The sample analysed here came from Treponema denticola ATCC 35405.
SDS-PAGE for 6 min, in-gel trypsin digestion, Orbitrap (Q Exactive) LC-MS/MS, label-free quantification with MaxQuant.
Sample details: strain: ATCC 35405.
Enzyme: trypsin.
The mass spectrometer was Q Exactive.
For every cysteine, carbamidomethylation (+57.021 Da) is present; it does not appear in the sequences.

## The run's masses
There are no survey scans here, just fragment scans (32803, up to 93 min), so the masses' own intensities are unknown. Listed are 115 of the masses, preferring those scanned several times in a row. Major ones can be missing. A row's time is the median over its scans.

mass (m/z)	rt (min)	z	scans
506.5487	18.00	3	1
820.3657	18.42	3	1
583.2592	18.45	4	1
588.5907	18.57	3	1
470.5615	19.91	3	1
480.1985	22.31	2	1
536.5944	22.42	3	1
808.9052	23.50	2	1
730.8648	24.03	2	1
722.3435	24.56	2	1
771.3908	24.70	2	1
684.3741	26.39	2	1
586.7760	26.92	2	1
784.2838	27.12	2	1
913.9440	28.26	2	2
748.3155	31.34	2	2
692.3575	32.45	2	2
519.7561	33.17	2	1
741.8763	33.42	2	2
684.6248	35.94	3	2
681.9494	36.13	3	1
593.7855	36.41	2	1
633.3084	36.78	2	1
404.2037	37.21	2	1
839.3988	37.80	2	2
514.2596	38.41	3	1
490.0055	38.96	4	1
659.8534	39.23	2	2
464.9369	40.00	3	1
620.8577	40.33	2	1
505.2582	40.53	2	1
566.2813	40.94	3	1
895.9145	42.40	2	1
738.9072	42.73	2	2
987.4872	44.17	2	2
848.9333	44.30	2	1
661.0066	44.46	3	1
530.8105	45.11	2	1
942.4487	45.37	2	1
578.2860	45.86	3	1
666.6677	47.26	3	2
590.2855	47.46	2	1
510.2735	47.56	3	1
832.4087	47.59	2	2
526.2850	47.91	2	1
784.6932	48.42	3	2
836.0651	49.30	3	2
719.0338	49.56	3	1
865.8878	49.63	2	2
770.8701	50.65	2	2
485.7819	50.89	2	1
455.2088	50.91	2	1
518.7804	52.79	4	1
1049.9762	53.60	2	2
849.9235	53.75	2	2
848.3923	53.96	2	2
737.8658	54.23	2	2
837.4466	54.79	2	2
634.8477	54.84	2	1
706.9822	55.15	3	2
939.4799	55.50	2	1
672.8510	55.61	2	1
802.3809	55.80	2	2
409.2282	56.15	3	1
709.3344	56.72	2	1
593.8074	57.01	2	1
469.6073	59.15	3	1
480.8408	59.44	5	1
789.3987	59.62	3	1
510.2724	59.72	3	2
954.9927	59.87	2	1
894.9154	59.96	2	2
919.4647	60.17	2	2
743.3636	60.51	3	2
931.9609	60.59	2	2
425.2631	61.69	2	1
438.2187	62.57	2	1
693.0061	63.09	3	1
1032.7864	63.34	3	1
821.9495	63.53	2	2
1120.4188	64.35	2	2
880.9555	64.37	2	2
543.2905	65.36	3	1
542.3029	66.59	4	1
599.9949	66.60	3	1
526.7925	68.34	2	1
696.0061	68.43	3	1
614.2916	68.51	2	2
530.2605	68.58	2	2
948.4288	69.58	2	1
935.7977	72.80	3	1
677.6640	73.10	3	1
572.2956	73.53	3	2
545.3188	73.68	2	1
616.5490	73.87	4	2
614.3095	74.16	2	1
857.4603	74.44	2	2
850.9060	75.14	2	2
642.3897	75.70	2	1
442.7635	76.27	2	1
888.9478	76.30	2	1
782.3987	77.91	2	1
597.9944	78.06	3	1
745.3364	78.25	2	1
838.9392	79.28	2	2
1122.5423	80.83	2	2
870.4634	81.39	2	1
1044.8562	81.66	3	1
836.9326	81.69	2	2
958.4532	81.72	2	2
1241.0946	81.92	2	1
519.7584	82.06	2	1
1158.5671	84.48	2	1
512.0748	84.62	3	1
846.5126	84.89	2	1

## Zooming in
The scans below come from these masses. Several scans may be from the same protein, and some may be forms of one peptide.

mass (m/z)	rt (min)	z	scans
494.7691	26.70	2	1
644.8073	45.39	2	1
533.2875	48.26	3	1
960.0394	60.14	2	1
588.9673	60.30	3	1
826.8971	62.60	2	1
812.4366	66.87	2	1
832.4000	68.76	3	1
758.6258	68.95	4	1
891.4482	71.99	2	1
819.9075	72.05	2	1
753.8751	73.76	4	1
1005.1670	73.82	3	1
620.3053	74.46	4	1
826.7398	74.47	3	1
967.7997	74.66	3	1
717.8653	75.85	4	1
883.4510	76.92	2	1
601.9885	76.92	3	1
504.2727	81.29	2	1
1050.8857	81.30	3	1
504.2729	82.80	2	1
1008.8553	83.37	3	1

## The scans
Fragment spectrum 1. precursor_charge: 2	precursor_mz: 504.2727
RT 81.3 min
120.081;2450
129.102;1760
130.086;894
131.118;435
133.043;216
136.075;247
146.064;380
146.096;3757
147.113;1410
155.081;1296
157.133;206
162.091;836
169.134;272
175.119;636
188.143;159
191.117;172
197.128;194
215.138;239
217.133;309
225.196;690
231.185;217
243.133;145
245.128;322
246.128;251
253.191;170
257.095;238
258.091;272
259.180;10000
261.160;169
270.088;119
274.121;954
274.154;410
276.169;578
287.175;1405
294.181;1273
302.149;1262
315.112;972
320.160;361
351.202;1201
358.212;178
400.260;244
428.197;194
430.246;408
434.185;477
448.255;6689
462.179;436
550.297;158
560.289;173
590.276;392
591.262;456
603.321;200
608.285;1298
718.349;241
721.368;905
Peak annotations:
147.113: y1 +K
294.181: y2 +F
351.202: y3 +G
448.255: y4 +P
608.285: y5 +C
721.368: y6 +I
287.175: b2 +(+26.02)-FI
400.260: b3 +I
560.289: b4 +C
129.102: y1-H2O
130.086: y1-NH3
276.169: y2-H2O
430.246: y4-H2O
591.262: y5-NH3
146.096: a1
259.180: a2
155.081: internal PG
246.128: internal IC-CO
258.091: internal CP
274.121: internal IC
302.149: internal PGF
315.112: internal CPG
428.197: internal ICPG
462.179: internal CPGF
120.081: imm(F)
133.043: imm(C(cam))
Top hit: (+26.02)-FIICPGFK
Posterior probability: 90%
Other contenders: none close
Source protein: Membrane lipoprotein TmpC, putative (TDE_1950, Q73LB5)

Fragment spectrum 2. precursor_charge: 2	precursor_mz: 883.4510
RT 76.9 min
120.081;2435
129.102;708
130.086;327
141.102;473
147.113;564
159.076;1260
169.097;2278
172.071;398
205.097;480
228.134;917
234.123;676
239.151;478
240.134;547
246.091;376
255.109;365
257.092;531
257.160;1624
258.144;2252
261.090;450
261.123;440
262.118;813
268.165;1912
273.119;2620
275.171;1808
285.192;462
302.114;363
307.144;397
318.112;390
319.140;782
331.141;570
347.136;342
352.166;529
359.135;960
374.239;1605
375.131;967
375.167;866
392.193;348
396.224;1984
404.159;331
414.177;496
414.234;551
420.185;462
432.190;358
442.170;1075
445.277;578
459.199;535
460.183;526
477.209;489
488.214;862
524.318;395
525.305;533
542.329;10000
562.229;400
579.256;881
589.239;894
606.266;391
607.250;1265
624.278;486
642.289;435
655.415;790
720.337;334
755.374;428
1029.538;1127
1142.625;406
Peak annotations:
147.113: y1 +K
275.171: y2 +Q
374.239: y3 +V
445.277: y4 +A
542.329: y5 +P
655.415: y6 +I
1029.538: y10
1142.625: y11 +I
159.076: b2 +TG
273.119: b3 +N
420.185: b4 +F
477.209: b5 +G
624.278: b6 +F
129.102: y1-H2O
130.086: y1-NH3
257.160: y2-H2O
258.144: y2-NH3
525.305: y5-NH3
255.109: b3-H2O
459.199: b5-H2O
460.183: b5-NH3
606.266: b6-H2O
607.250: b6-NH3
720.337: b7-NH3
392.193: a4
141.102: internal PA-CO
169.097: internal PA
172.071: internal GN
205.097: internal FG
228.134: internal VQ
234.123: internal NF-CO
246.091: internal GGM
261.090: internal ME
262.118: internal NF
268.165: internal PAV
318.112: internal GME
319.140: internal GNF
352.166: internal FGF
375.131: internal GGME
396.224: internal PAVQ
120.081: imm(F)
Top hit: TGNFGFIGGMEIPAVQK
Posterior probability: 99%
Other contenders: none close
Source protein: Membrane lipoprotein TmpC, putative (TDE_1950, Q73LB5)

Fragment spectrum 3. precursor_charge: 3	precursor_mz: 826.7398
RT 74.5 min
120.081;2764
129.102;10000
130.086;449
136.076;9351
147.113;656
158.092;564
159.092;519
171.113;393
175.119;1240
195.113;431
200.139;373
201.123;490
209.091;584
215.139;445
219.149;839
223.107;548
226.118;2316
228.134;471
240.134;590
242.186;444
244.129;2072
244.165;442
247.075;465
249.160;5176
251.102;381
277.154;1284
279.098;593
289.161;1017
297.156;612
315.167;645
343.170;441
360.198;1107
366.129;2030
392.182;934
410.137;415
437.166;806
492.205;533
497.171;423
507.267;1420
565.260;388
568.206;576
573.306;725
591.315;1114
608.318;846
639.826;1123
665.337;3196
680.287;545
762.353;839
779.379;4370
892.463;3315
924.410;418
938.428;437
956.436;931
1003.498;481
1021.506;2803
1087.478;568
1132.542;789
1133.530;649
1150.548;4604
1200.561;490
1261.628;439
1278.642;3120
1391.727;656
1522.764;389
Peak annotations:
175.119: y1 +R
289.161: y3 +GG
360.198: y4 +A
507.267: y5 +F
608.318: y6 +T
665.337: y7 +G
779.379: y8 +N
892.463: y9 +L
1021.506: y10 +E
1150.548: y11 +E
1278.642: y12 +K
639.826: y12²⁺
1391.727: y13 +I
1522.764: y14 +M
277.154: b2 +YL
392.182: b3 +D
591.315: b5 +KA
956.436: b8 +SYD
1087.478: b9 +M
1200.561: b10 +I
158.092: y1-NH3
343.170: y4-NH3
762.353: y8-NH3
1003.498: y10-H2O
1132.542: y11-H2O
1133.530: y11-NH3
1261.628: y12-NH3
573.306: b5-H2O
938.428: b8-H2O
249.160: a2
200.139: internal KA
223.107: internal SY-CO
228.134: internal LN
242.186: internal IK
244.129: internal DK
247.075: internal DM
251.102: internal SY
279.098: internal YD
315.167: internal DKA
366.129: internal SYD
410.137: internal YDM
437.166: internal ASYD
497.171: internal SYDM
120.081: imm(F)
136.076: imm(Y)
Top hit: YLDKASYDMIKEELNGTFAGGR
Posterior probability: 99%
Other contenders: none close
Source protein: Membrane lipoprotein TmpC, putative (TDE_1950, Q73LB5)

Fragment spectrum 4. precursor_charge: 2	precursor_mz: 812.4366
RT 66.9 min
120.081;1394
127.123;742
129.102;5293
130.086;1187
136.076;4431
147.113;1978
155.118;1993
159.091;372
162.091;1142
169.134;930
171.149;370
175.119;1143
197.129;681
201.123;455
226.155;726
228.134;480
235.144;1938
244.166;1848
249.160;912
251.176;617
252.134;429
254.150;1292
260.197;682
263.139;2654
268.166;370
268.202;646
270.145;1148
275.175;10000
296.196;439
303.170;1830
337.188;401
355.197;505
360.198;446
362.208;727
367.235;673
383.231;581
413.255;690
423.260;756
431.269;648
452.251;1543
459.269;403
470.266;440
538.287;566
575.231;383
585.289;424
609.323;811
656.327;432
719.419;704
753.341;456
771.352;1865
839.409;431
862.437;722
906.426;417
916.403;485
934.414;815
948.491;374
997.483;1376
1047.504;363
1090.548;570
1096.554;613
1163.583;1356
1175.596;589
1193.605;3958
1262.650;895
Peak annotations:
147.113: y1 +K
260.197: y2 +I
423.260: y3 +Y
538.287: y4 +D
609.323: y5 +A
839.409: y7 +TE
997.483: y9 +GT
1096.554: y10 +V
1193.605: y11 +P
303.170: b2 +(+26.02)-YL
431.269: b3 +K
129.102: y1-H2O
130.086: y1-NH3
1175.596: y11-H2O
413.255: b3-H2O
162.091: a1
275.175: a2
169.134: internal PV-CO
197.129: internal PV
226.155: internal KP
254.150: internal PVG
355.197: internal PVGT
585.289: internal PVGTTE
136.076: imm(Y)
Top hit: (+26.02)-YLKPVGTTEADYIK
Posterior probability: 85%
Other contenders: something else, probability 15%
Source protein: Membrane lipoprotein TmpC, putative (TDE_1950, Q73LB5)

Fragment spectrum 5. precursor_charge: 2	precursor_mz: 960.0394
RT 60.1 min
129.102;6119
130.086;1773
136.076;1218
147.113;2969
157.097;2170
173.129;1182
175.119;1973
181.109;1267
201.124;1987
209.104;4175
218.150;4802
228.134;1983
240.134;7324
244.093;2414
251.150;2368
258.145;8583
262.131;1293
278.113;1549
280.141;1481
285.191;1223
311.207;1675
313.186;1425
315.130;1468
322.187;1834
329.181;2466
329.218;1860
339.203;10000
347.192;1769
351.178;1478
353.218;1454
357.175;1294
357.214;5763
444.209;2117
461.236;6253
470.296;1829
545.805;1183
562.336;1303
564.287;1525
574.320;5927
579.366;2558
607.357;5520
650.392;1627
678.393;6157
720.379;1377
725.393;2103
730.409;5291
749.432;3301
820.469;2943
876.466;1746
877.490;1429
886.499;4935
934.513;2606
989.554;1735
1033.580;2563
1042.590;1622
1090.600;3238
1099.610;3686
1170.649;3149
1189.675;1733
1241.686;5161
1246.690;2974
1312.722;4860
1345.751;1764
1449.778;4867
Peak annotations:
147.113: y1 +K
218.150: y2 +A
347.192: y3 +E
461.236: y4 +N
574.320: y5 +I
730.409: y7 +GV
886.499: y9 +GV
1042.590: y11 +GV
1099.610: y12 +G
1170.649: y13 +A
1241.686: y14 +A
1312.722: y15 +A
1449.778: y16 +H
725.393: y16²⁺
157.097: b2 +GV
258.145: b3 +T
357.214: b4 +V
470.296: b5 +I
607.357: b6 +H
678.393: b7 +A
749.432: b8 +A
820.469: b9 +A
877.490: b10 +G
934.513: b11 +G
1033.580: b12 +V
1090.600: b13 +G
545.805: b13²⁺
1189.675: b14 +V
1246.690: b15 +G
1345.751: b16 +V
130.086: y1-NH3
201.124: y2-NH3
329.181: y3-H2O
444.209: y4-NH3
240.134: b3-H2O
339.203: b4-H2O
129.102: a2
329.218: a4
579.366: a6
181.109: internal HA-CO
209.104: internal HA
228.134: internal IN
244.093: internal NE
251.150: internal IH
280.141: internal HAA
313.186: internal GVGV
315.130: internal NEA
322.187: internal IHA
351.178: internal HAAA
357.175: internal INE
Top hit: GVTVIHAAAGGVGVGVINEAK
Posterior probability: 99%
Other contenders: none close
Source protein: Membrane lipoprotein TmpC, putative (TDE_1950, Q73LB5)

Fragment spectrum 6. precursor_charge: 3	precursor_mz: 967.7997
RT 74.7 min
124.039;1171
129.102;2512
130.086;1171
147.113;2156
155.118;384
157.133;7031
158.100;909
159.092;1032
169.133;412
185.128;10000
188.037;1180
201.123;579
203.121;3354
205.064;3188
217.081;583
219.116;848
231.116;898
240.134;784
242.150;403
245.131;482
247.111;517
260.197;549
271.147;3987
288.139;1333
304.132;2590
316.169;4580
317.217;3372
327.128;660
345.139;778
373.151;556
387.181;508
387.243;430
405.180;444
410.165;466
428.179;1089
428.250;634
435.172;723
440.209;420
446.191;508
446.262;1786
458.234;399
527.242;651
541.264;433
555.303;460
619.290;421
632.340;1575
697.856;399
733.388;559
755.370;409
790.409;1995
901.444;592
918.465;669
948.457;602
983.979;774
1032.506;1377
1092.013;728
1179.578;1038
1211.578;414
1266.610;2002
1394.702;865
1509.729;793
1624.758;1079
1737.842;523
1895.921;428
Peak annotations:
147.113: y1 +K
260.197: y2 +I
317.217: y3 +G
446.262: y4 +E
632.340: y5 +W
733.388: y6 +T
790.409: y7 +G
918.465: y8 +Q
1032.506: y9 +N
1179.578: y10 +F
1266.610: y11 +S
1394.702: y12 +K
697.856: y12²⁺
1509.729: y13 +D
755.370: y13²⁺
1624.758: y14 +D
1737.842: y15 +I
1895.921: y17 +GT
948.457: y17²⁺
983.979: y18²⁺ +A
1092.013: y20²⁺ +TD
185.128: b2 +AL
316.169: b3 +M
619.290: b6 +VGM(+15.99)
129.102: y1-H2O
130.086: y1-NH3
428.250: y4-H2O
901.444: y8-NH3
157.133: a2
201.123: internal VT
203.121: internal MV-CO
205.064: internal GM(+15.99)
217.081: internal TD
219.116: internal M(+15.99)V-CO
231.116: internal MV
245.131: internal LM
247.111: internal M(+15.99)V
288.139: internal MVG
304.132: internal VGM(+15.99)
345.139: internal TDAG
373.151: internal WEG
405.180: internal GM(+15.99)VT
435.172: internal MVGM(+15.99)
446.191: internal DDKS
159.092: imm(W)
Top hit: ALMVGM(+15.99)VTDAGTIDDKSFNQGTWEGIK with an M+1 precursor
Posterior probability: 99%
Other contenders: none close
Source protein: Membrane lipoprotein TmpC, putative (TDE_1950, Q73LB5)

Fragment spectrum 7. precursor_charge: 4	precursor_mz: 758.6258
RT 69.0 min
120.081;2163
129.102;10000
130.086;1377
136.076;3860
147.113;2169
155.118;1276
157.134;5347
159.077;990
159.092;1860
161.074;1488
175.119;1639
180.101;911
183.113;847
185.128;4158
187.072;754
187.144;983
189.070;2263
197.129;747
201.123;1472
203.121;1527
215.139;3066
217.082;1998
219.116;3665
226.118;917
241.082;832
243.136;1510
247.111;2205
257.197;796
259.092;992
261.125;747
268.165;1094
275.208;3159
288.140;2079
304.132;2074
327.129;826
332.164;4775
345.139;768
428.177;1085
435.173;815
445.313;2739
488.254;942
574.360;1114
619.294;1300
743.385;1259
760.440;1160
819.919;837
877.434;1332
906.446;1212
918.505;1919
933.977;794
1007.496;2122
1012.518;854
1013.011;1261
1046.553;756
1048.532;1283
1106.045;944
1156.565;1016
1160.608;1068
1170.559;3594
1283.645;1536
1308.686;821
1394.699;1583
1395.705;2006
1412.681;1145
Peak annotations:
147.113: y1 +K
275.208: y2 +K
445.313: y4 +GI
574.360: y5 +E
760.440: y6 +W
918.505: y8 +GT
1046.553: y9 +Q
1308.686: y11 +FN(+0.98)
1395.705: y12 +S
819.919: y14²⁺ +DK
877.434: y15²⁺ +D
933.977: y16²⁺ +I
1013.011: y18²⁺ +GT
1048.532: y19²⁺ +A
1106.045: y20²⁺ +D
1156.565: y21²⁺ +T
185.128: b2 +AL
332.164: b3 +M(+15.99)
488.254: b5 +VG
619.294: b6 +M
129.102: y1-H2O
130.086: y1-NH3
257.197: y2-H2O
268.165: b3-CH4SO
157.134: a2
288.140: internal VGM
304.132: internal M(+15.99)VG
435.173: internal M(+15.99)VGM
120.081: imm(F)
159.092: imm(W)
Top hit: ALM(+15.99)VGMVTDAGTIDDKSFN(+0.98)QGTWEGIKK with an M+2 precursor
Posterior probability: 65%
Other contenders: ALM(+15.99)VGMVTDAGTIDDKSFNQGTWEGIKK with an M+3 precursor, probability 20%; something else, probability 15%
Source protein: Membrane lipoprotein TmpC, putative (TDE_1950, Q73LB5)

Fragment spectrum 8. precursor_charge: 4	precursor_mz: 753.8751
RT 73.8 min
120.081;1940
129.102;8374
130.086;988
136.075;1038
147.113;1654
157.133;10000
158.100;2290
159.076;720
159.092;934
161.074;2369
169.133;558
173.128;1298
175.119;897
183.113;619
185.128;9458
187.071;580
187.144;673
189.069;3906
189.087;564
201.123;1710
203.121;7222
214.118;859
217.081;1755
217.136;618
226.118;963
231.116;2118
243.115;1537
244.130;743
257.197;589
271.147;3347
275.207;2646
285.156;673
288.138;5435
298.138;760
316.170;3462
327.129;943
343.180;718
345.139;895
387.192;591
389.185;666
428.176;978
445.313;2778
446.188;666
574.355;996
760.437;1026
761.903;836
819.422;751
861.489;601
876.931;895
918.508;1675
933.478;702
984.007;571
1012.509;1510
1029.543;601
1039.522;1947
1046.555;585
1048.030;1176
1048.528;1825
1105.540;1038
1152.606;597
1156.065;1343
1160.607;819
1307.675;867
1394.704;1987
Peak annotations:
147.113: y1 +K
275.207: y2 +K
445.313: y4 +GI
574.355: y5 +E
760.437: y6 +W
861.489: y7 +T
918.508: y8 +G
1046.555: y9 +Q
1160.607: y10 +N
1307.675: y11 +F
1394.704: y12 +S
761.903: y13²⁺ +K
819.422: y14²⁺ +D
876.931: y15²⁺ +D
933.478: y16²⁺ +I
984.007: y17²⁺ +T
1012.509: y18²⁺ +G
1048.030: y19²⁺ +A
1105.540: y20²⁺ +D
1156.065: y21²⁺ +T
185.128: b2 +AL
316.170: b3 +M
129.102: y1-H2O
130.086: y1-NH3
257.197: y2-H2O
1029.543: y9-NH3
1039.522: y19-NH3²⁺
157.133: a2
159.076: internal GT
161.074: internal GM-CO
173.128: internal VT-CO
183.113: internal VT-H2O
187.071: internal DA
189.069: internal GM
189.087: internal TD-CO
201.123: internal VT
203.121: internal MV-CO
217.081: internal TD
231.116: internal MV
244.130: internal DK
288.138: internal MVG
345.139: internal TDAG
389.185: internal GMVT
446.188: internal DDKS
120.081: imm(F)
159.092: imm(W)
1048.528: y19²⁺ M+1
Top hit: ALMVGMVTDAGTIDDKSFNQGTWEGIKK
Posterior probability: 99%
Other contenders: none close
Source protein: Membrane lipoprotein TmpC, putative (TDE_1950, Q73LB5)

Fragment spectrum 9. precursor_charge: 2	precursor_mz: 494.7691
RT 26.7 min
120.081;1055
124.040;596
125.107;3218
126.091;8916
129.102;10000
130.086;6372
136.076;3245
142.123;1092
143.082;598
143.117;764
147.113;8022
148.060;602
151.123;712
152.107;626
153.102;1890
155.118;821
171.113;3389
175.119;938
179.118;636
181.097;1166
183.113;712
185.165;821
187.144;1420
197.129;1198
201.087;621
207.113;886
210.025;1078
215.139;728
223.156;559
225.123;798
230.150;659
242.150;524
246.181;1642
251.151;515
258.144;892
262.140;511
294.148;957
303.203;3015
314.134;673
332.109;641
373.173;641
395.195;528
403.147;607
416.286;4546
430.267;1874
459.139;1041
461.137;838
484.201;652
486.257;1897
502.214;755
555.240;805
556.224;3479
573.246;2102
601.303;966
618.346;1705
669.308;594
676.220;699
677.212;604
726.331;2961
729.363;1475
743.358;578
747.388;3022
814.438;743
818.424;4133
Peak annotations:
147.113: y1 +K
246.181: y2 +V
303.203: y3 +G
416.286: y4 +L
618.346: y6 +SD
747.388: y7 +E
818.424: y8 +A
171.113: b1 +(+42.01)-K
242.150: b2 +A
573.246: b5 +ESD
743.358: b7 +LG
129.102: y1-H2O
130.086: y1-NH3
225.123: b2-NH3
555.240: b5-H2O
556.224: b5-NH3
669.308: b6-NH3
726.331: b7-NH3
143.117: a1
486.257: parent-NH3²⁺
201.087: internal AE
332.109: internal ESD
373.173: internal SDLG
403.147: internal AESD
Top hit: (+42.01)-KAESDLGVK
Posterior probability: 90%
Other contenders: none close
Source protein: Membrane lipoprotein TmpC, putative (TDE_1950, Q73LB5)

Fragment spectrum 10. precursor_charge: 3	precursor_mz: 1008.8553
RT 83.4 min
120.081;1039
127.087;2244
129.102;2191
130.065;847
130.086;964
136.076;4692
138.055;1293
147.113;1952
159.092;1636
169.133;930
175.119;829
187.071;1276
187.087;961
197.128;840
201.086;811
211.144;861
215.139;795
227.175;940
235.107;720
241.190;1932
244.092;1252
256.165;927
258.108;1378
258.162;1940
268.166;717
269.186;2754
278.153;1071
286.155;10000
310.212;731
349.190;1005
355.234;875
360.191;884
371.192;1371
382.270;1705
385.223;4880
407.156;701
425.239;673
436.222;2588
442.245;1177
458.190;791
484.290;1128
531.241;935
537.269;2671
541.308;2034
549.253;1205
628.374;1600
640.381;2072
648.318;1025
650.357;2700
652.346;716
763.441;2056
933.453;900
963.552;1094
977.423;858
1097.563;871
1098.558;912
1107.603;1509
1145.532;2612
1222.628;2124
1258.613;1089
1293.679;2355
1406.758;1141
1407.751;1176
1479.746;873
Peak annotations:
147.113: y1 +K
278.153: y2 +M
349.190: y3 +A
436.222: y4 +S
537.269: y5 +T
650.357: y6 +L
763.441: y7 +I
963.552: y9 +SI
1107.603: y11 +GS
1222.628: y12 +D
1293.679: y13 +A
1406.758: y14 +I
286.155: b2 +VW
385.223: b3 +V
484.290: b4 +V
541.308: b5 +G
640.381: b6 +V
1097.563: b10
129.102: y1-H2O
130.086: y1-NH3
258.162: a2
187.071: internal EG
197.128: internal LT-H2O
201.086: internal AE
215.139: internal LT
227.175: internal II
235.107: internal YA
244.092: internal DQ
256.165: internal VVG
258.108: internal AEG
355.234: internal VVGV
371.192: internal VGVD
407.156: internal DQY
442.245: internal WVVG
458.190: internal DVDQ
136.076: imm(Y)
159.092: imm(W)
1098.558: b10 M+1
1407.751: y14 M+1
Top hit: VWVVGVDVDQYAEGVIADGSSIILTSAMK with an M+2 precursor
Posterior probability: 99%
Other contenders: none close
Source protein: Membrane lipoprotein TmpC, putative (TDE_1950, Q73LB5)

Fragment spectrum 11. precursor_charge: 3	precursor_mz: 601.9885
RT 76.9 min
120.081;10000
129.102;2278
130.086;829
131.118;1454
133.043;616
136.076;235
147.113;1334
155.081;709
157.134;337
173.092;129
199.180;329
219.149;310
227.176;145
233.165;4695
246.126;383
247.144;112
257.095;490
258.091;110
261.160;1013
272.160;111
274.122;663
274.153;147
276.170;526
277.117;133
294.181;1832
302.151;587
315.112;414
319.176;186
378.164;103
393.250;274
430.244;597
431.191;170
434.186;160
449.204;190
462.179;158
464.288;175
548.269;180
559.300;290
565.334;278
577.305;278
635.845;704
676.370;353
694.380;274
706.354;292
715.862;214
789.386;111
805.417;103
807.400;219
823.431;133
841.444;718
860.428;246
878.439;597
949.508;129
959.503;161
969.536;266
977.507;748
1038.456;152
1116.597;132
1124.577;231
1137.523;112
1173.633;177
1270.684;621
Peak annotations:
147.113: y1 +K
294.181: y2 +F
393.250: y3 +V
464.288: y4 +A
565.334: y5 +T
694.380: y6 +E
841.444: y7 +F
969.536: y8 +K
1116.597: y9 +F
1173.633: y10 +G
1270.684: y11 +P
635.845: y11²⁺
715.862: y12²⁺ +C
261.160: b2 +FI
706.354: b12²⁺
129.102: y1-H2O
130.086: y1-NH3
276.170: y2-H2O
676.370: y6-H2O
823.431: y7-H2O
233.165: a2
155.081: internal PG
173.092: internal TA
199.180: internal II-CO
219.149: internal VF-CO
227.176: internal II
246.126: internal IC-CO
247.144: internal VF
258.091: internal CP
272.160: internal TAV
274.122: internal IC
277.117: internal FE
302.151: internal PGF
315.112: internal CPG
378.164: internal FET
430.244: internal PGFK
449.204: internal FETA
462.179: internal CPGF
120.081: imm(F)
133.043: imm(C(cam))
Top hit: FIICPGFKFETAVFK
Posterior probability: 99%
Other contenders: none close
Source protein: Membrane lipoprotein TmpC, putative (TDE_1950, Q73LB5)

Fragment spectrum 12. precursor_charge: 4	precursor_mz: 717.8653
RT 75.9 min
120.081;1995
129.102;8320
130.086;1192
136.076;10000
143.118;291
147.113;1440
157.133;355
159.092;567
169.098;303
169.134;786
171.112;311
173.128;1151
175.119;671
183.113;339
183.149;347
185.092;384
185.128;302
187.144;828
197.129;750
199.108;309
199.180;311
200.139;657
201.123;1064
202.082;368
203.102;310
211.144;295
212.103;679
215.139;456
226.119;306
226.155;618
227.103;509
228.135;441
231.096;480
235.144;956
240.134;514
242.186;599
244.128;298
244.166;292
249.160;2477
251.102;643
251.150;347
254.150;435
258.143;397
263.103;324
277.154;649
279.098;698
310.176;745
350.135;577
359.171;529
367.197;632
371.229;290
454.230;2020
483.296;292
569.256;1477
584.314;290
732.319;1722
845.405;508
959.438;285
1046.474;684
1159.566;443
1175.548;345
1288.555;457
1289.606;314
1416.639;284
Peak annotations:
147.113: y1 +K
310.176: y2 +Y
367.197: y3 +G
454.230: y4 +S
569.256: y5 +D
732.319: y6 +Y
845.405: y7 +L
959.438: y8 +N
1046.474: y9 +S
1159.566: y10 +I
277.154: b2 +YL
129.102: y1-H2O
130.086: y1-NH3
249.160: a2
169.134: internal PV-CO
173.128: internal IS-CO
183.113: internal IS-H2O
185.092: internal TT-H2O
197.129: internal PV
200.139: internal NL-CO
201.123: internal IS
202.082: internal SN
203.102: internal TT
226.155: internal KP
228.135: internal NL
231.096: internal TE
240.134: internal KE-H2O
242.186: internal LK
251.102: internal DY-CO
254.150: internal PVG
258.143: internal KE
279.098: internal DY
350.135: internal ADY
371.229: internal IKE
136.076: imm(Y)
Top hit: YLKPVGTTEADYIKEISNLYDSGYK with an M+1 precursor
Posterior probability: 90%
Other contenders: none close
Source protein: Membrane lipoprotein TmpC, putative (TDE_1950, Q73LB5)

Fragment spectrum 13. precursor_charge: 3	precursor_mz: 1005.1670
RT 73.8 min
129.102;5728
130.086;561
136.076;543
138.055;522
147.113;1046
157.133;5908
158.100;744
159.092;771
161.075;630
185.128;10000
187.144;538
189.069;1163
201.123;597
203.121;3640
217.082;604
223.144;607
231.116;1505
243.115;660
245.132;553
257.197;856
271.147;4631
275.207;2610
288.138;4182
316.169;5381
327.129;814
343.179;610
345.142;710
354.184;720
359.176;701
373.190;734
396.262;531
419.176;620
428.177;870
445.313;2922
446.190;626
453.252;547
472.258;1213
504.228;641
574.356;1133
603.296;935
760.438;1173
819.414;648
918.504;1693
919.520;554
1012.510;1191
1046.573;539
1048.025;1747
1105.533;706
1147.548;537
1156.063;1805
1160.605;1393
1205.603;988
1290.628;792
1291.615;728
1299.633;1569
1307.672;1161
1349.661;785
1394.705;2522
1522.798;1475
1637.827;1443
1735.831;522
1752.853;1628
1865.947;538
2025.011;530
Peak annotations:
147.113: y1 +K
275.207: y2 +K
445.313: y4 +GI
574.356: y5 +E
760.438: y6 +W
918.504: y8 +GT
1160.605: y10 +NQ
1307.672: y11 +F
1394.705: y12 +S
1522.798: y13 +K
1637.827: y14 +D
819.414: y14²⁺
1752.853: y15 +D
1865.947: y16 +I
1012.510: y18²⁺ +GT
1048.025: y19²⁺ +A
1105.533: y20²⁺ +D
1156.063: y21²⁺ +T
1205.603: y22²⁺ +V
1299.633: y24²⁺ +GM
185.128: b2 +AL
316.169: b3 +M
472.258: b5 +VG
603.296: b6 +M
1147.548: b12
129.102: y1-H2O
130.086: y1-NH3
257.197: y2-H2O
1735.831: y15-NH3
157.133: a2
161.075: internal GM-CO
189.069: internal GM
201.123: internal VT
203.121: internal MV-CO
217.082: internal TD
231.116: internal MV
245.132: internal LM
288.138: internal MVG
345.142: internal TDAG
419.176: internal MVGM
446.190: internal DDKS
159.092: imm(W)
Top hit: ALMVGMVTDAGTIDDKSFNQGTWEGIKK with an M+1 precursor
Posterior probability: 99%
Other contenders: none close
Source protein: Membrane lipoprotein TmpC, putative (TDE_1950, Q73LB5)

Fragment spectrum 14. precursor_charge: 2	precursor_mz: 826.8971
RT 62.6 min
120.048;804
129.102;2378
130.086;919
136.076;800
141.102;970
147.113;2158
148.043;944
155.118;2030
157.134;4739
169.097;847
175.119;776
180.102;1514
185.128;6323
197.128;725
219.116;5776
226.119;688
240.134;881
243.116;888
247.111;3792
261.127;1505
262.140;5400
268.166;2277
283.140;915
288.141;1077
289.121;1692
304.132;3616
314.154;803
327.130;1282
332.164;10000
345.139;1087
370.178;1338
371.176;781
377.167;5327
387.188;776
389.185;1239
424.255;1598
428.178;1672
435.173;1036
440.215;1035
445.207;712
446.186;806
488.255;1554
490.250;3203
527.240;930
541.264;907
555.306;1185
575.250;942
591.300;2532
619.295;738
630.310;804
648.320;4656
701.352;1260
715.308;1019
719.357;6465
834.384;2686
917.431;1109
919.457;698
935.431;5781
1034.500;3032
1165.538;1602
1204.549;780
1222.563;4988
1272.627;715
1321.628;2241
Peak annotations:
147.113: y1 +K
262.140: y2 +D
377.167: y3 +D
490.250: y4 +I
591.300: y5 +T
648.320: y6 +G
719.357: y7 +A
834.384: y8 +D
935.431: y9 +T
1034.500: y10 +V
1165.538: y11 +M
1222.563: y12 +G
1321.628: y13 +V
185.128: b2 +AL
332.164: b3 +M(+15.99)
488.255: b5 +VG
619.295: b6 +M
129.102: y1-H2O
130.086: y1-NH3
630.310: y6-H2O
701.352: y7-H2O
1204.549: y12-H2O
268.166: b3-CH4SO
314.154: b3-H2O
424.255: b5-CH4SO
157.134: a2
219.116: internal M(+15.99)V-CO
247.111: internal M(+15.99)V
261.127: internal LM(+15.99)
304.132: internal M(+15.99)VG
345.139: internal TDAG
387.188: internal VTDA
389.185: internal GMVT
435.173: internal M(+15.99)VGM
Top hit: ALM(+15.99)VGMVTDAGTIDDK
Posterior probability: 99%
Other contenders: none close
Source protein: Membrane lipoprotein TmpC, putative (TDE_1950, Q73LB5)

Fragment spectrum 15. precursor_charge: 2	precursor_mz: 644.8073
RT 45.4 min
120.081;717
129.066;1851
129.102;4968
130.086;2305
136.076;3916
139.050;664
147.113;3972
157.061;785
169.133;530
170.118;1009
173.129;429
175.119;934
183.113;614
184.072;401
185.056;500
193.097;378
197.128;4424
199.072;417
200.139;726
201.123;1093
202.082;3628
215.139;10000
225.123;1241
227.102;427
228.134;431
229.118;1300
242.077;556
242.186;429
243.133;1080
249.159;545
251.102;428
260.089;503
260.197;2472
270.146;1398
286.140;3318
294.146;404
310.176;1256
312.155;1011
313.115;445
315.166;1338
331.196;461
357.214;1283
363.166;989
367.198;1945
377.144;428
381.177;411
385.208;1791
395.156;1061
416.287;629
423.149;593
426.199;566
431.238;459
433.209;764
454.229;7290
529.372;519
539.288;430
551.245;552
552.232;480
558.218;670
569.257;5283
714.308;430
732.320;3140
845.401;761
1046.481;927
Peak annotations:
147.113: y1 +K
310.176: y2 +Y
367.198: y3 +G
454.229: y4 +S
569.257: y5 +D
732.320: y6 +Y
845.401: y7 +L
1046.481: y9 +SN
243.133: b2 +EI
129.102: y1-H2O
130.086: y1-NH3
551.245: y5-H2O
552.232: y5-NH3
714.308: y6-H2O
225.123: b2-H2O
312.155: b3-H2O
426.199: b4-H2O
539.288: b5-H2O
215.139: a2
173.129: internal IS-CO
183.113: internal IS-H2O
184.072: internal SN-H2O
200.139: internal NL-CO
201.123: internal IS
202.082: internal SN
228.134: internal NL
242.077: internal DSG-H2O
260.089: internal DSG
315.166: internal ISN
423.149: internal YDSG
136.076: imm(Y)
Top hit: EISNLYDSGYK
Posterior probability: 99%
Other contenders: none close
Source protein: Membrane lipoprotein TmpC, putative (TDE_1950, Q73LB5)

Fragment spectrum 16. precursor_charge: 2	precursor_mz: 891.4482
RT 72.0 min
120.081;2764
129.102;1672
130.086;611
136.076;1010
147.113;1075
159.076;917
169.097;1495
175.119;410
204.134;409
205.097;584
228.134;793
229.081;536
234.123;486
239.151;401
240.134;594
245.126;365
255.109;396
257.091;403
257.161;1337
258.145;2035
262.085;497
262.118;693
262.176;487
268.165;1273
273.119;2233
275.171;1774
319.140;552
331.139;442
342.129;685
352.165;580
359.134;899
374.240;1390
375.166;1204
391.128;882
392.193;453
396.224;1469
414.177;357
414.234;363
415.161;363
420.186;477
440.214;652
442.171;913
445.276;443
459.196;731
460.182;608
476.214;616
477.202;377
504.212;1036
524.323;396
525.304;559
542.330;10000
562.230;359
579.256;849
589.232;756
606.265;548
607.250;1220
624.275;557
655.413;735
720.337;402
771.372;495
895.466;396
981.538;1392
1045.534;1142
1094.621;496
Relative to scan 2, the neutral mass is about 15.99 Da heavier. Recurring here: that scan's b4, b6, y1, y2, y3, y4, y5 and y6. Moved by the same mass: that scan's y10 to 1045.534.
Peak annotations:
147.113: y1 +K
275.171: y2 +Q
374.240: y3 +V
445.276: y4 +A
542.330: y5 +P
655.413: y6 +I
1045.534: y10
159.076: b2 +TG
273.119: b3 +N
420.186: b4 +F
624.275: b6 +GF
129.102: y1-H2O
130.086: y1-NH3
257.161: y2-H2O
258.145: y2-NH3
525.304: y5-NH3
981.538: y10-CH4SO
1094.621: y11-CH4SO
255.109: b3-H2O
459.196: b5-H2O
460.182: b5-NH3
606.265: b6-H2O
607.250: b6-NH3
720.337: b7-NH3
245.126: a3
392.193: a4
169.097: internal PA
205.097: internal FG
228.134: internal VQ
234.123: internal NF-CO
262.085: internal GGM(+15.99)
262.118: internal NF
268.165: internal PAV
319.140: internal GNF
352.165: internal FGF
391.128: internal GGM(+15.99)E
396.224: internal PAVQ
120.081: imm(F)
Top hit: TGNFGFIGGM(+15.99)EIPAVQK
Posterior probability: 99%
Other contenders: none close
Source protein: Membrane lipoprotein TmpC, putative (TDE_1950, Q73LB5)

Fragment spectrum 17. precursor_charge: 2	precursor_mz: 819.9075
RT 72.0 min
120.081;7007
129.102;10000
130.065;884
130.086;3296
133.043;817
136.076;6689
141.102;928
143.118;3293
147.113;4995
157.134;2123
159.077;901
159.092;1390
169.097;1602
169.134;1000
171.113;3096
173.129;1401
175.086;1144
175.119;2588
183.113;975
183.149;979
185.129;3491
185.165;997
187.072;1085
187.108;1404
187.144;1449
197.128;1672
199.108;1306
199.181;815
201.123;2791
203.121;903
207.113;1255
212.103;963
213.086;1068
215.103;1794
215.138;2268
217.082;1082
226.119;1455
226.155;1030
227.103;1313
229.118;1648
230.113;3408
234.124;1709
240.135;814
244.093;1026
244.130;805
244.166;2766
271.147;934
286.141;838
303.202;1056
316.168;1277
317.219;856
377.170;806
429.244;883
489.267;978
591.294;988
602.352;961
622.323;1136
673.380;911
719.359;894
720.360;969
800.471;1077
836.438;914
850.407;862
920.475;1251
Peak annotations:
147.113: y1 +K
377.170: y3 +DD
591.294: y5 +TI
719.359: y7 +AG
185.129: b2 +AL
316.168: b3 +M
129.102: y1-H2O
130.086: y1-NH3
244.130: y2-H2O
157.134: a2
720.360: y7 M+1
Top hit: ALMVGMVTDAGTIDDK with an M+2 precursor
Posterior probability: 60%
Other contenders: something else, probability 40%
Source protein: Membrane lipoprotein TmpC, putative (TDE_1950, Q73LB5), if the peptide is right

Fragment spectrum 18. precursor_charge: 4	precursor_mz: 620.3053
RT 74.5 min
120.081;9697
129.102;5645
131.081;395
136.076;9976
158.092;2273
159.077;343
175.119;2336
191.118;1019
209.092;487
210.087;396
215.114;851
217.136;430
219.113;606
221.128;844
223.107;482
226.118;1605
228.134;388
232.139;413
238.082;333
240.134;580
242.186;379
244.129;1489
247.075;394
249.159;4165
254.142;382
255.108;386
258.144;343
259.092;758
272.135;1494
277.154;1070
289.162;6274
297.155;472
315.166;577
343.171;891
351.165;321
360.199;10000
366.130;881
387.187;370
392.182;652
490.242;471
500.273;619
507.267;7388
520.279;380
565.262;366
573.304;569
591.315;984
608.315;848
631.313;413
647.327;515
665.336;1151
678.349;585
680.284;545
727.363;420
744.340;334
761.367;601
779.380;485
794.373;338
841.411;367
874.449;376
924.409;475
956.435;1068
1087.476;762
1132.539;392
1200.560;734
Same neutral mass as scan 3, at another charge and at about the same time. The peaks in common include that scan's b10, y1, y3, y4, y5, y6, y7 and y8.
Peak annotations:
175.119: y1 +R
232.139: y2 +G
289.162: y3 +G
360.199: y4 +A
507.267: y5 +F
608.315: y6 +T
665.336: y7 +G
779.380: y8 +N
277.154: b2 +YL
392.182: b3 +D
520.279: b4 +K
591.315: b5 +A
678.349: b6 +S
841.411: b7 +Y
956.435: b8 +D
1087.476: b9 +M
1200.560: b10 +I
158.092: y1-NH3
215.114: y2-NH3
272.135: y3-NH3
343.171: y4-NH3
490.242: y5-NH3
647.327: y7-H2O
761.367: y8-H2O
874.449: y9-H2O
1132.539: y11-H2O
631.313: y12-NH3²⁺
573.304: b5-H2O
249.159: a2
131.081: internal AS-CO
159.077: internal AS
191.118: internal FA-CO
219.113: internal FA
228.134: internal LN
240.134: internal KE-H2O
242.186: internal IK
244.129: internal DK
247.075: internal DM
258.144: internal KE
259.092: internal EE
315.166: internal DKA
366.130: internal SYD
387.187: internal KEE
500.273: internal IKEE
120.081: imm(F)
136.076: imm(Y)
Top hit: YLDKASYDMIKEELNGTFAGGR
Posterior probability: 99%
Other contenders: none close
Source protein: Membrane lipoprotein TmpC, putative (TDE_1950, Q73LB5)

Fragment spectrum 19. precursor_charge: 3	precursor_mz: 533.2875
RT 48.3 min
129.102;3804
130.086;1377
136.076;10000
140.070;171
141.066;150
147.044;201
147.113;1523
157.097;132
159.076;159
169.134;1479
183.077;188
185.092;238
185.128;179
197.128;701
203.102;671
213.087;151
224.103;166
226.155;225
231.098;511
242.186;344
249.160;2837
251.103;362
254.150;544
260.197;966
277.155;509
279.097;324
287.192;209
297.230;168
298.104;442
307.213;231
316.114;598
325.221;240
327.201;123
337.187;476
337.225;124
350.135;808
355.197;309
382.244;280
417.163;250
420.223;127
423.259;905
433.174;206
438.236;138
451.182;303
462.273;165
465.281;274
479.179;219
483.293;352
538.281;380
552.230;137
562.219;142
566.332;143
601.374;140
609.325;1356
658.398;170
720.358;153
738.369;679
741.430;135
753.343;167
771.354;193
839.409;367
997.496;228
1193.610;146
Against scan 4, the neutral mass is about 26.02 Da lighter. The peaks in common include that scan's y1, y2, y3, y4, y5, y7, y9 and y11. Shifted by that mass: scan 4's b2 to 277.155.
Peak annotations:
147.113: y1 +K
260.197: y2 +I
423.259: y3 +Y
538.281: y4 +D
609.325: y5 +A
738.369: y6 +E
839.409: y7 +T
997.496: y9 +GT
1193.610: y11 +PV
277.155: b2 +YL
601.374: b5 +KPV
658.398: b6 +G
129.102: y1-H2O
130.086: y1-NH3
242.186: y2-H2O
720.358: y6-H2O
741.430: b7-H2O
249.160: a2
141.066: internal GT-H2O
157.097: internal VG
159.076: internal GT
169.134: internal PV-CO
185.092: internal TT-H2O
197.128: internal PV
203.102: internal TT
213.087: internal TE-H2O
226.155: internal KP
231.098: internal TE
251.103: internal DY-CO
254.150: internal PVG
279.097: internal DY
298.104: internal EAD-H2O
316.114: internal EAD
325.221: internal KPV
350.135: internal ADY
355.197: internal PVGT
382.244: internal KPVG
417.163: internal TEAD
479.179: internal EADY
136.076: imm(Y)
Top hit: YLKPVGTTEADYIK
Posterior probability: 99%
Other contenders: none close
Source protein: Membrane lipoprotein TmpC, putative (TDE_1950, Q73LB5)

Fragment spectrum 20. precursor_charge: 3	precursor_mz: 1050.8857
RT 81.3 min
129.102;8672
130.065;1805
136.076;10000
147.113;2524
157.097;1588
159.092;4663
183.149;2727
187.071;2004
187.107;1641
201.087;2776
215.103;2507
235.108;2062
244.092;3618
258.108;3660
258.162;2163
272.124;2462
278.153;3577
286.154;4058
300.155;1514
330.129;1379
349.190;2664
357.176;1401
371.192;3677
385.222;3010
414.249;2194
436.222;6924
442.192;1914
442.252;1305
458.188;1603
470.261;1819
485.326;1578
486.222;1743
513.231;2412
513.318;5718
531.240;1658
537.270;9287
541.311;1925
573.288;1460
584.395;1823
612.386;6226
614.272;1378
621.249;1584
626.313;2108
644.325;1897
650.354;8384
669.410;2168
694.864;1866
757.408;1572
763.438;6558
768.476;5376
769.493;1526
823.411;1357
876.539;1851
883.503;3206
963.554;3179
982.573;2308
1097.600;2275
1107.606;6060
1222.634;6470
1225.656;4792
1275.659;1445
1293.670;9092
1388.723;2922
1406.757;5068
Peak annotations:
147.113: y1 +K
278.153: y2 +M
349.190: y3 +A
436.222: y4 +S
537.270: y5 +T
650.354: y6 +L
763.438: y7 +I
963.554: y9 +SI
1107.606: y11 +GS
1222.634: y12 +D
1293.670: y13 +A
1406.757: y14 +I
414.249: b3 +KVW
513.318: b4 +V
612.386: b5 +V
669.410: b6 +G
768.476: b7 +V
883.503: b8 +D
442.252: b8²⁺
982.573: b9 +V
1097.600: b10 +D
1225.656: b11 +Q
1388.723: b12 +Y
694.864: b12²⁺
823.411: b15²⁺ +AEG
129.102: y1-H2O
1275.659: y13-H2O
485.326: a4
584.395: a5
157.097: internal VG
187.071: internal EG
187.107: internal VD-CO
201.087: internal AE
215.103: internal VD
235.108: internal YA
244.092: internal DQ
258.108: internal AEG
258.162: internal VW-CO
272.124: internal GVD
286.154: internal VW
300.155: internal IAD
330.129: internal DVD
357.176: internal AEGV
371.192: internal VGVD
385.222: internal VWV
458.188: internal DVDQ
136.076: imm(Y)
159.092: imm(W)
Top hit: KVWVVGVDVDQYAEGVIADGSSIILTSAMK
Posterior probability: 99%
Other contenders: none close
Source protein: Membrane lipoprotein TmpC, putative (TDE_1950, Q73LB5)

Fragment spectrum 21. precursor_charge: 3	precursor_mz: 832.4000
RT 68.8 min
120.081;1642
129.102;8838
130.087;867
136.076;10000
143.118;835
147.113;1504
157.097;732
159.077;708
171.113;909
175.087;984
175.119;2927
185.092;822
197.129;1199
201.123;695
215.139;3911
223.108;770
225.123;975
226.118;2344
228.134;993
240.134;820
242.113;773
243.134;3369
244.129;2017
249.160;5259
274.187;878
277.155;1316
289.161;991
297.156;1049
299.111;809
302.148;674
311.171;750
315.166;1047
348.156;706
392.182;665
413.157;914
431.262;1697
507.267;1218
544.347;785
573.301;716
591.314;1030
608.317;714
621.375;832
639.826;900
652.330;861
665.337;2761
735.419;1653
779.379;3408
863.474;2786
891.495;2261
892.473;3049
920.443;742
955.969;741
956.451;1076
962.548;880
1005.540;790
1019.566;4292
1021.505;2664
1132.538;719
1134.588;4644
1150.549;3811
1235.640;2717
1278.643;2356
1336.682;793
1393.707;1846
Peak annotations:
175.119: y1 +R
289.161: y3 +GG
507.267: y5 +FA
608.317: y6 +T
665.337: y7 +G
779.379: y8 +N
1021.505: y10 +EL
1150.549: y11 +E
1278.643: y12 +K
639.826: y12²⁺
277.155: b2 +YL
392.182: b3 +D
591.314: b5 +KA
1132.538: y11-H2O
573.301: b5-H2O
249.160: a2
159.077: internal AS
215.139: internal EL-CO
225.123: internal EL-H2O
228.134: internal LN
243.134: internal EL
244.129: internal DK
315.166: internal DKA
120.081: imm(F)
136.076: imm(Y)
Top hit: YLDKASYDM(+15.99)IKEELNGTFAGGR with an M+1 precursor
Posterior probability: 99%
Other contenders: none close
Source protein: Membrane lipoprotein TmpC, putative (TDE_1950, Q73LB5)

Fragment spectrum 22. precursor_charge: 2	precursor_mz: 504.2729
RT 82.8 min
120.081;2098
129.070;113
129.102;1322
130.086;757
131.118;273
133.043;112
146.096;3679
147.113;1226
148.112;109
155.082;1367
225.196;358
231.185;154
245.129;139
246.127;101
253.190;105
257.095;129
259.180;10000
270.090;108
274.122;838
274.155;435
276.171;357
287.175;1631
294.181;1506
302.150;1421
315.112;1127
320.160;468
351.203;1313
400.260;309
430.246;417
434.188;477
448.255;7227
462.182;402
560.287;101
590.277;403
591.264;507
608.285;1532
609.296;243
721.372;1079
The same precursor as scan 1, but 2 min later. The peaks in common include scan 1's b3, b4, y1, y2, y3, y4, y5 and y6.
Peak annotations:
147.113: y1 +K
294.181: y2 +F
351.203: y3 +G
448.255: y4 +P
608.285: y5 +C
721.372: y6 +I
287.175: b2 +(+26.02)-FI
400.260: b3 +I
560.287: b4 +C
129.102: y1-H2O
130.086: y1-NH3
276.171: y2-H2O
430.246: y4-H2O
591.264: y5-NH3
146.096: a1
259.180: a2
155.082: internal PG
246.127: internal IC-CO
274.122: internal IC
302.150: internal PGF
315.112: internal CPG
462.182: internal CPGF
120.081: imm(F)
133.043: imm(C(cam))
Top hit: (+26.02)-FIICPGFK
Posterior probability: 90%
Other contenders: none close
Source protein: Membrane lipoprotein TmpC, putative (TDE_1950, Q73LB5)

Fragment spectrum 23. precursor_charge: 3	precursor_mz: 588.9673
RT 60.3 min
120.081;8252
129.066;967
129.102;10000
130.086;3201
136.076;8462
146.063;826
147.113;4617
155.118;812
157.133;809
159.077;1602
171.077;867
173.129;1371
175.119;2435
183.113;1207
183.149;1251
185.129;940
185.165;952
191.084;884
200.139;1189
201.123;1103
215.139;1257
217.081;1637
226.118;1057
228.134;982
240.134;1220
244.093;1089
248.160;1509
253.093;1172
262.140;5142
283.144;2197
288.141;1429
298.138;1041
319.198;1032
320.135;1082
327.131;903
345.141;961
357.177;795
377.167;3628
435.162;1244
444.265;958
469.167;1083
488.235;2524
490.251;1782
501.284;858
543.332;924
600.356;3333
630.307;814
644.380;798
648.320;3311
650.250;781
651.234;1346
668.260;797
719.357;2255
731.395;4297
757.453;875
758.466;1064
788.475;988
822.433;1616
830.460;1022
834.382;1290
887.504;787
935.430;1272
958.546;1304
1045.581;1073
Compared with scan 14, this peptide measures about 112.10 Da heavier. Shared peaks include that scan's y1, y2, y3, y4, y6, y7, y8 and y9. Moved by the same mass: scan 14's b3 to 444.265 (b4 here), b5 to 600.356 (b6 here), b6 to 731.395 (b7 here).
Peak annotations:
147.113: y1 +K
262.140: y2 +D
377.167: y3 +D
490.251: y4 +I
648.320: y6 +GT
719.357: y7 +A
834.382: y8 +D
935.430: y9 +T
200.139: b2 +KA
444.265: b4 +LM
543.332: b5 +V
600.356: b6 +G
731.395: b7 +M
830.460: b8 +V
129.102: y1-H2O
130.086: y1-NH3
630.307: y6-H2O
183.113: b2-NH3
244.093: internal DAG
345.141: internal TDAG
Top hit: KALMVGMVTDAGTIDDK
Posterior probability: 99%
Other contenders: none close
Source protein: Membrane lipoprotein TmpC, putative (TDE_1950, Q73LB5)

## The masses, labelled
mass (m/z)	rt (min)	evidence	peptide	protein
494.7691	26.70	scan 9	(+42.01)-KAESDLGVK	Membrane lipoprotein TmpC, putative (Q73LB5)
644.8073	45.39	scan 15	EISNLYDSGYK	Membrane lipoprotein TmpC, putative (Q73LB5)
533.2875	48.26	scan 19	YLKPVGTTEADYIK	Membrane lipoprotein TmpC, putative (Q73LB5)
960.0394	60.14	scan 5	GVTVIHAAAGGVGVGVINEAK	Membrane lipoprotein TmpC, putative (Q73LB5)
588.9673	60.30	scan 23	KALMVGMVTDAGTIDDK	Membrane lipoprotein TmpC, putative (Q73LB5)
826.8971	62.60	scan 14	ALM(+15.99)VGMVTDAGTIDDK	Membrane lipoprotein TmpC, putative (Q73LB5)
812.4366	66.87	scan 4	(+26.02)-YLKPVGTTEADYIK	Membrane lipoprotein TmpC, putative (Q73LB5)
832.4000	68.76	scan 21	YLDKASYDM(+15.99)IKEELNGTFAGGR with an M+1 precursor	Membrane lipoprotein TmpC, putative (Q73LB5)
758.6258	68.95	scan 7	ALM(+15.99)VGMVTDAGTIDDKSFN(+0.98)QGTWEGIKK with an M+2 precursor (uncertain)	Membrane lipoprotein TmpC, putative (Q73LB5)
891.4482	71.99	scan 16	TGNFGFIGGM(+15.99)EIPAVQK	Membrane lipoprotein TmpC, putative (Q73LB5)
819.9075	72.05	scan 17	ALMVGMVTDAGTIDDK with an M+2 precursor (uncertain)	Membrane lipoprotein TmpC, putative (Q73LB5), if the peptide is right
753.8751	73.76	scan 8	ALMVGMVTDAGTIDDKSFNQGTWEGIKK	Membrane lipoprotein TmpC, putative (Q73LB5)
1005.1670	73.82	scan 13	ALMVGMVTDAGTIDDKSFNQGTWEGIKK with an M+1 precursor	Membrane lipoprotein TmpC, putative (Q73LB5)
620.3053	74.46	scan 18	YLDKASYDMIKEELNGTFAGGR	Membrane lipoprotein TmpC, putative (Q73LB5)
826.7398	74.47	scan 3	YLDKASYDMIKEELNGTFAGGR	Membrane lipoprotein TmpC, putative (Q73LB5)
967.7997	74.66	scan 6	ALMVGM(+15.99)VTDAGTIDDKSFNQGTWEGIK with an M+1 precursor	Membrane lipoprotein TmpC, putative (Q73LB5)
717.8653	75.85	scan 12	YLKPVGTTEADYIKEISNLYDSGYK with an M+1 precursor	Membrane lipoprotein TmpC, putative (Q73LB5)
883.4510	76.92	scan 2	TGNFGFIGGMEIPAVQK	Membrane lipoprotein TmpC, putative (Q73LB5)
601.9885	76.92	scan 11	FIICPGFKFETAVFK	Membrane lipoprotein TmpC, putative (Q73LB5)
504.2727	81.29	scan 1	(+26.02)-FIICPGFK	Membrane lipoprotein TmpC, putative (Q73LB5)
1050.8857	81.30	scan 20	KVWVVGVDVDQYAEGVIADGSSIILTSAMK	Membrane lipoprotein TmpC, putative (Q73LB5)
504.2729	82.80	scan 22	(+26.02)-FIICPGFK	Membrane lipoprotein TmpC, putative (Q73LB5)
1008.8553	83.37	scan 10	VWVVGVDVDQYAEGVIADGSSIILTSAMK with an M+2 precursor	Membrane lipoprotein TmpC, putative (Q73LB5)

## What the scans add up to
- Scans 1, 2, 3, 4, 5, 6, 7, 8, 9, 10, 11, 12, 13, 14, 15, 16, 18, 19, 20, 21, 22 and 23: 15 peptides of Membrane lipoprotein TmpC, putative (TDE_1950, Q73LB5). These scans cover residues 28-64, 67-106, 161-177, 227-247 and 255-306 of its 357 residues. Scan 17 may belong here too.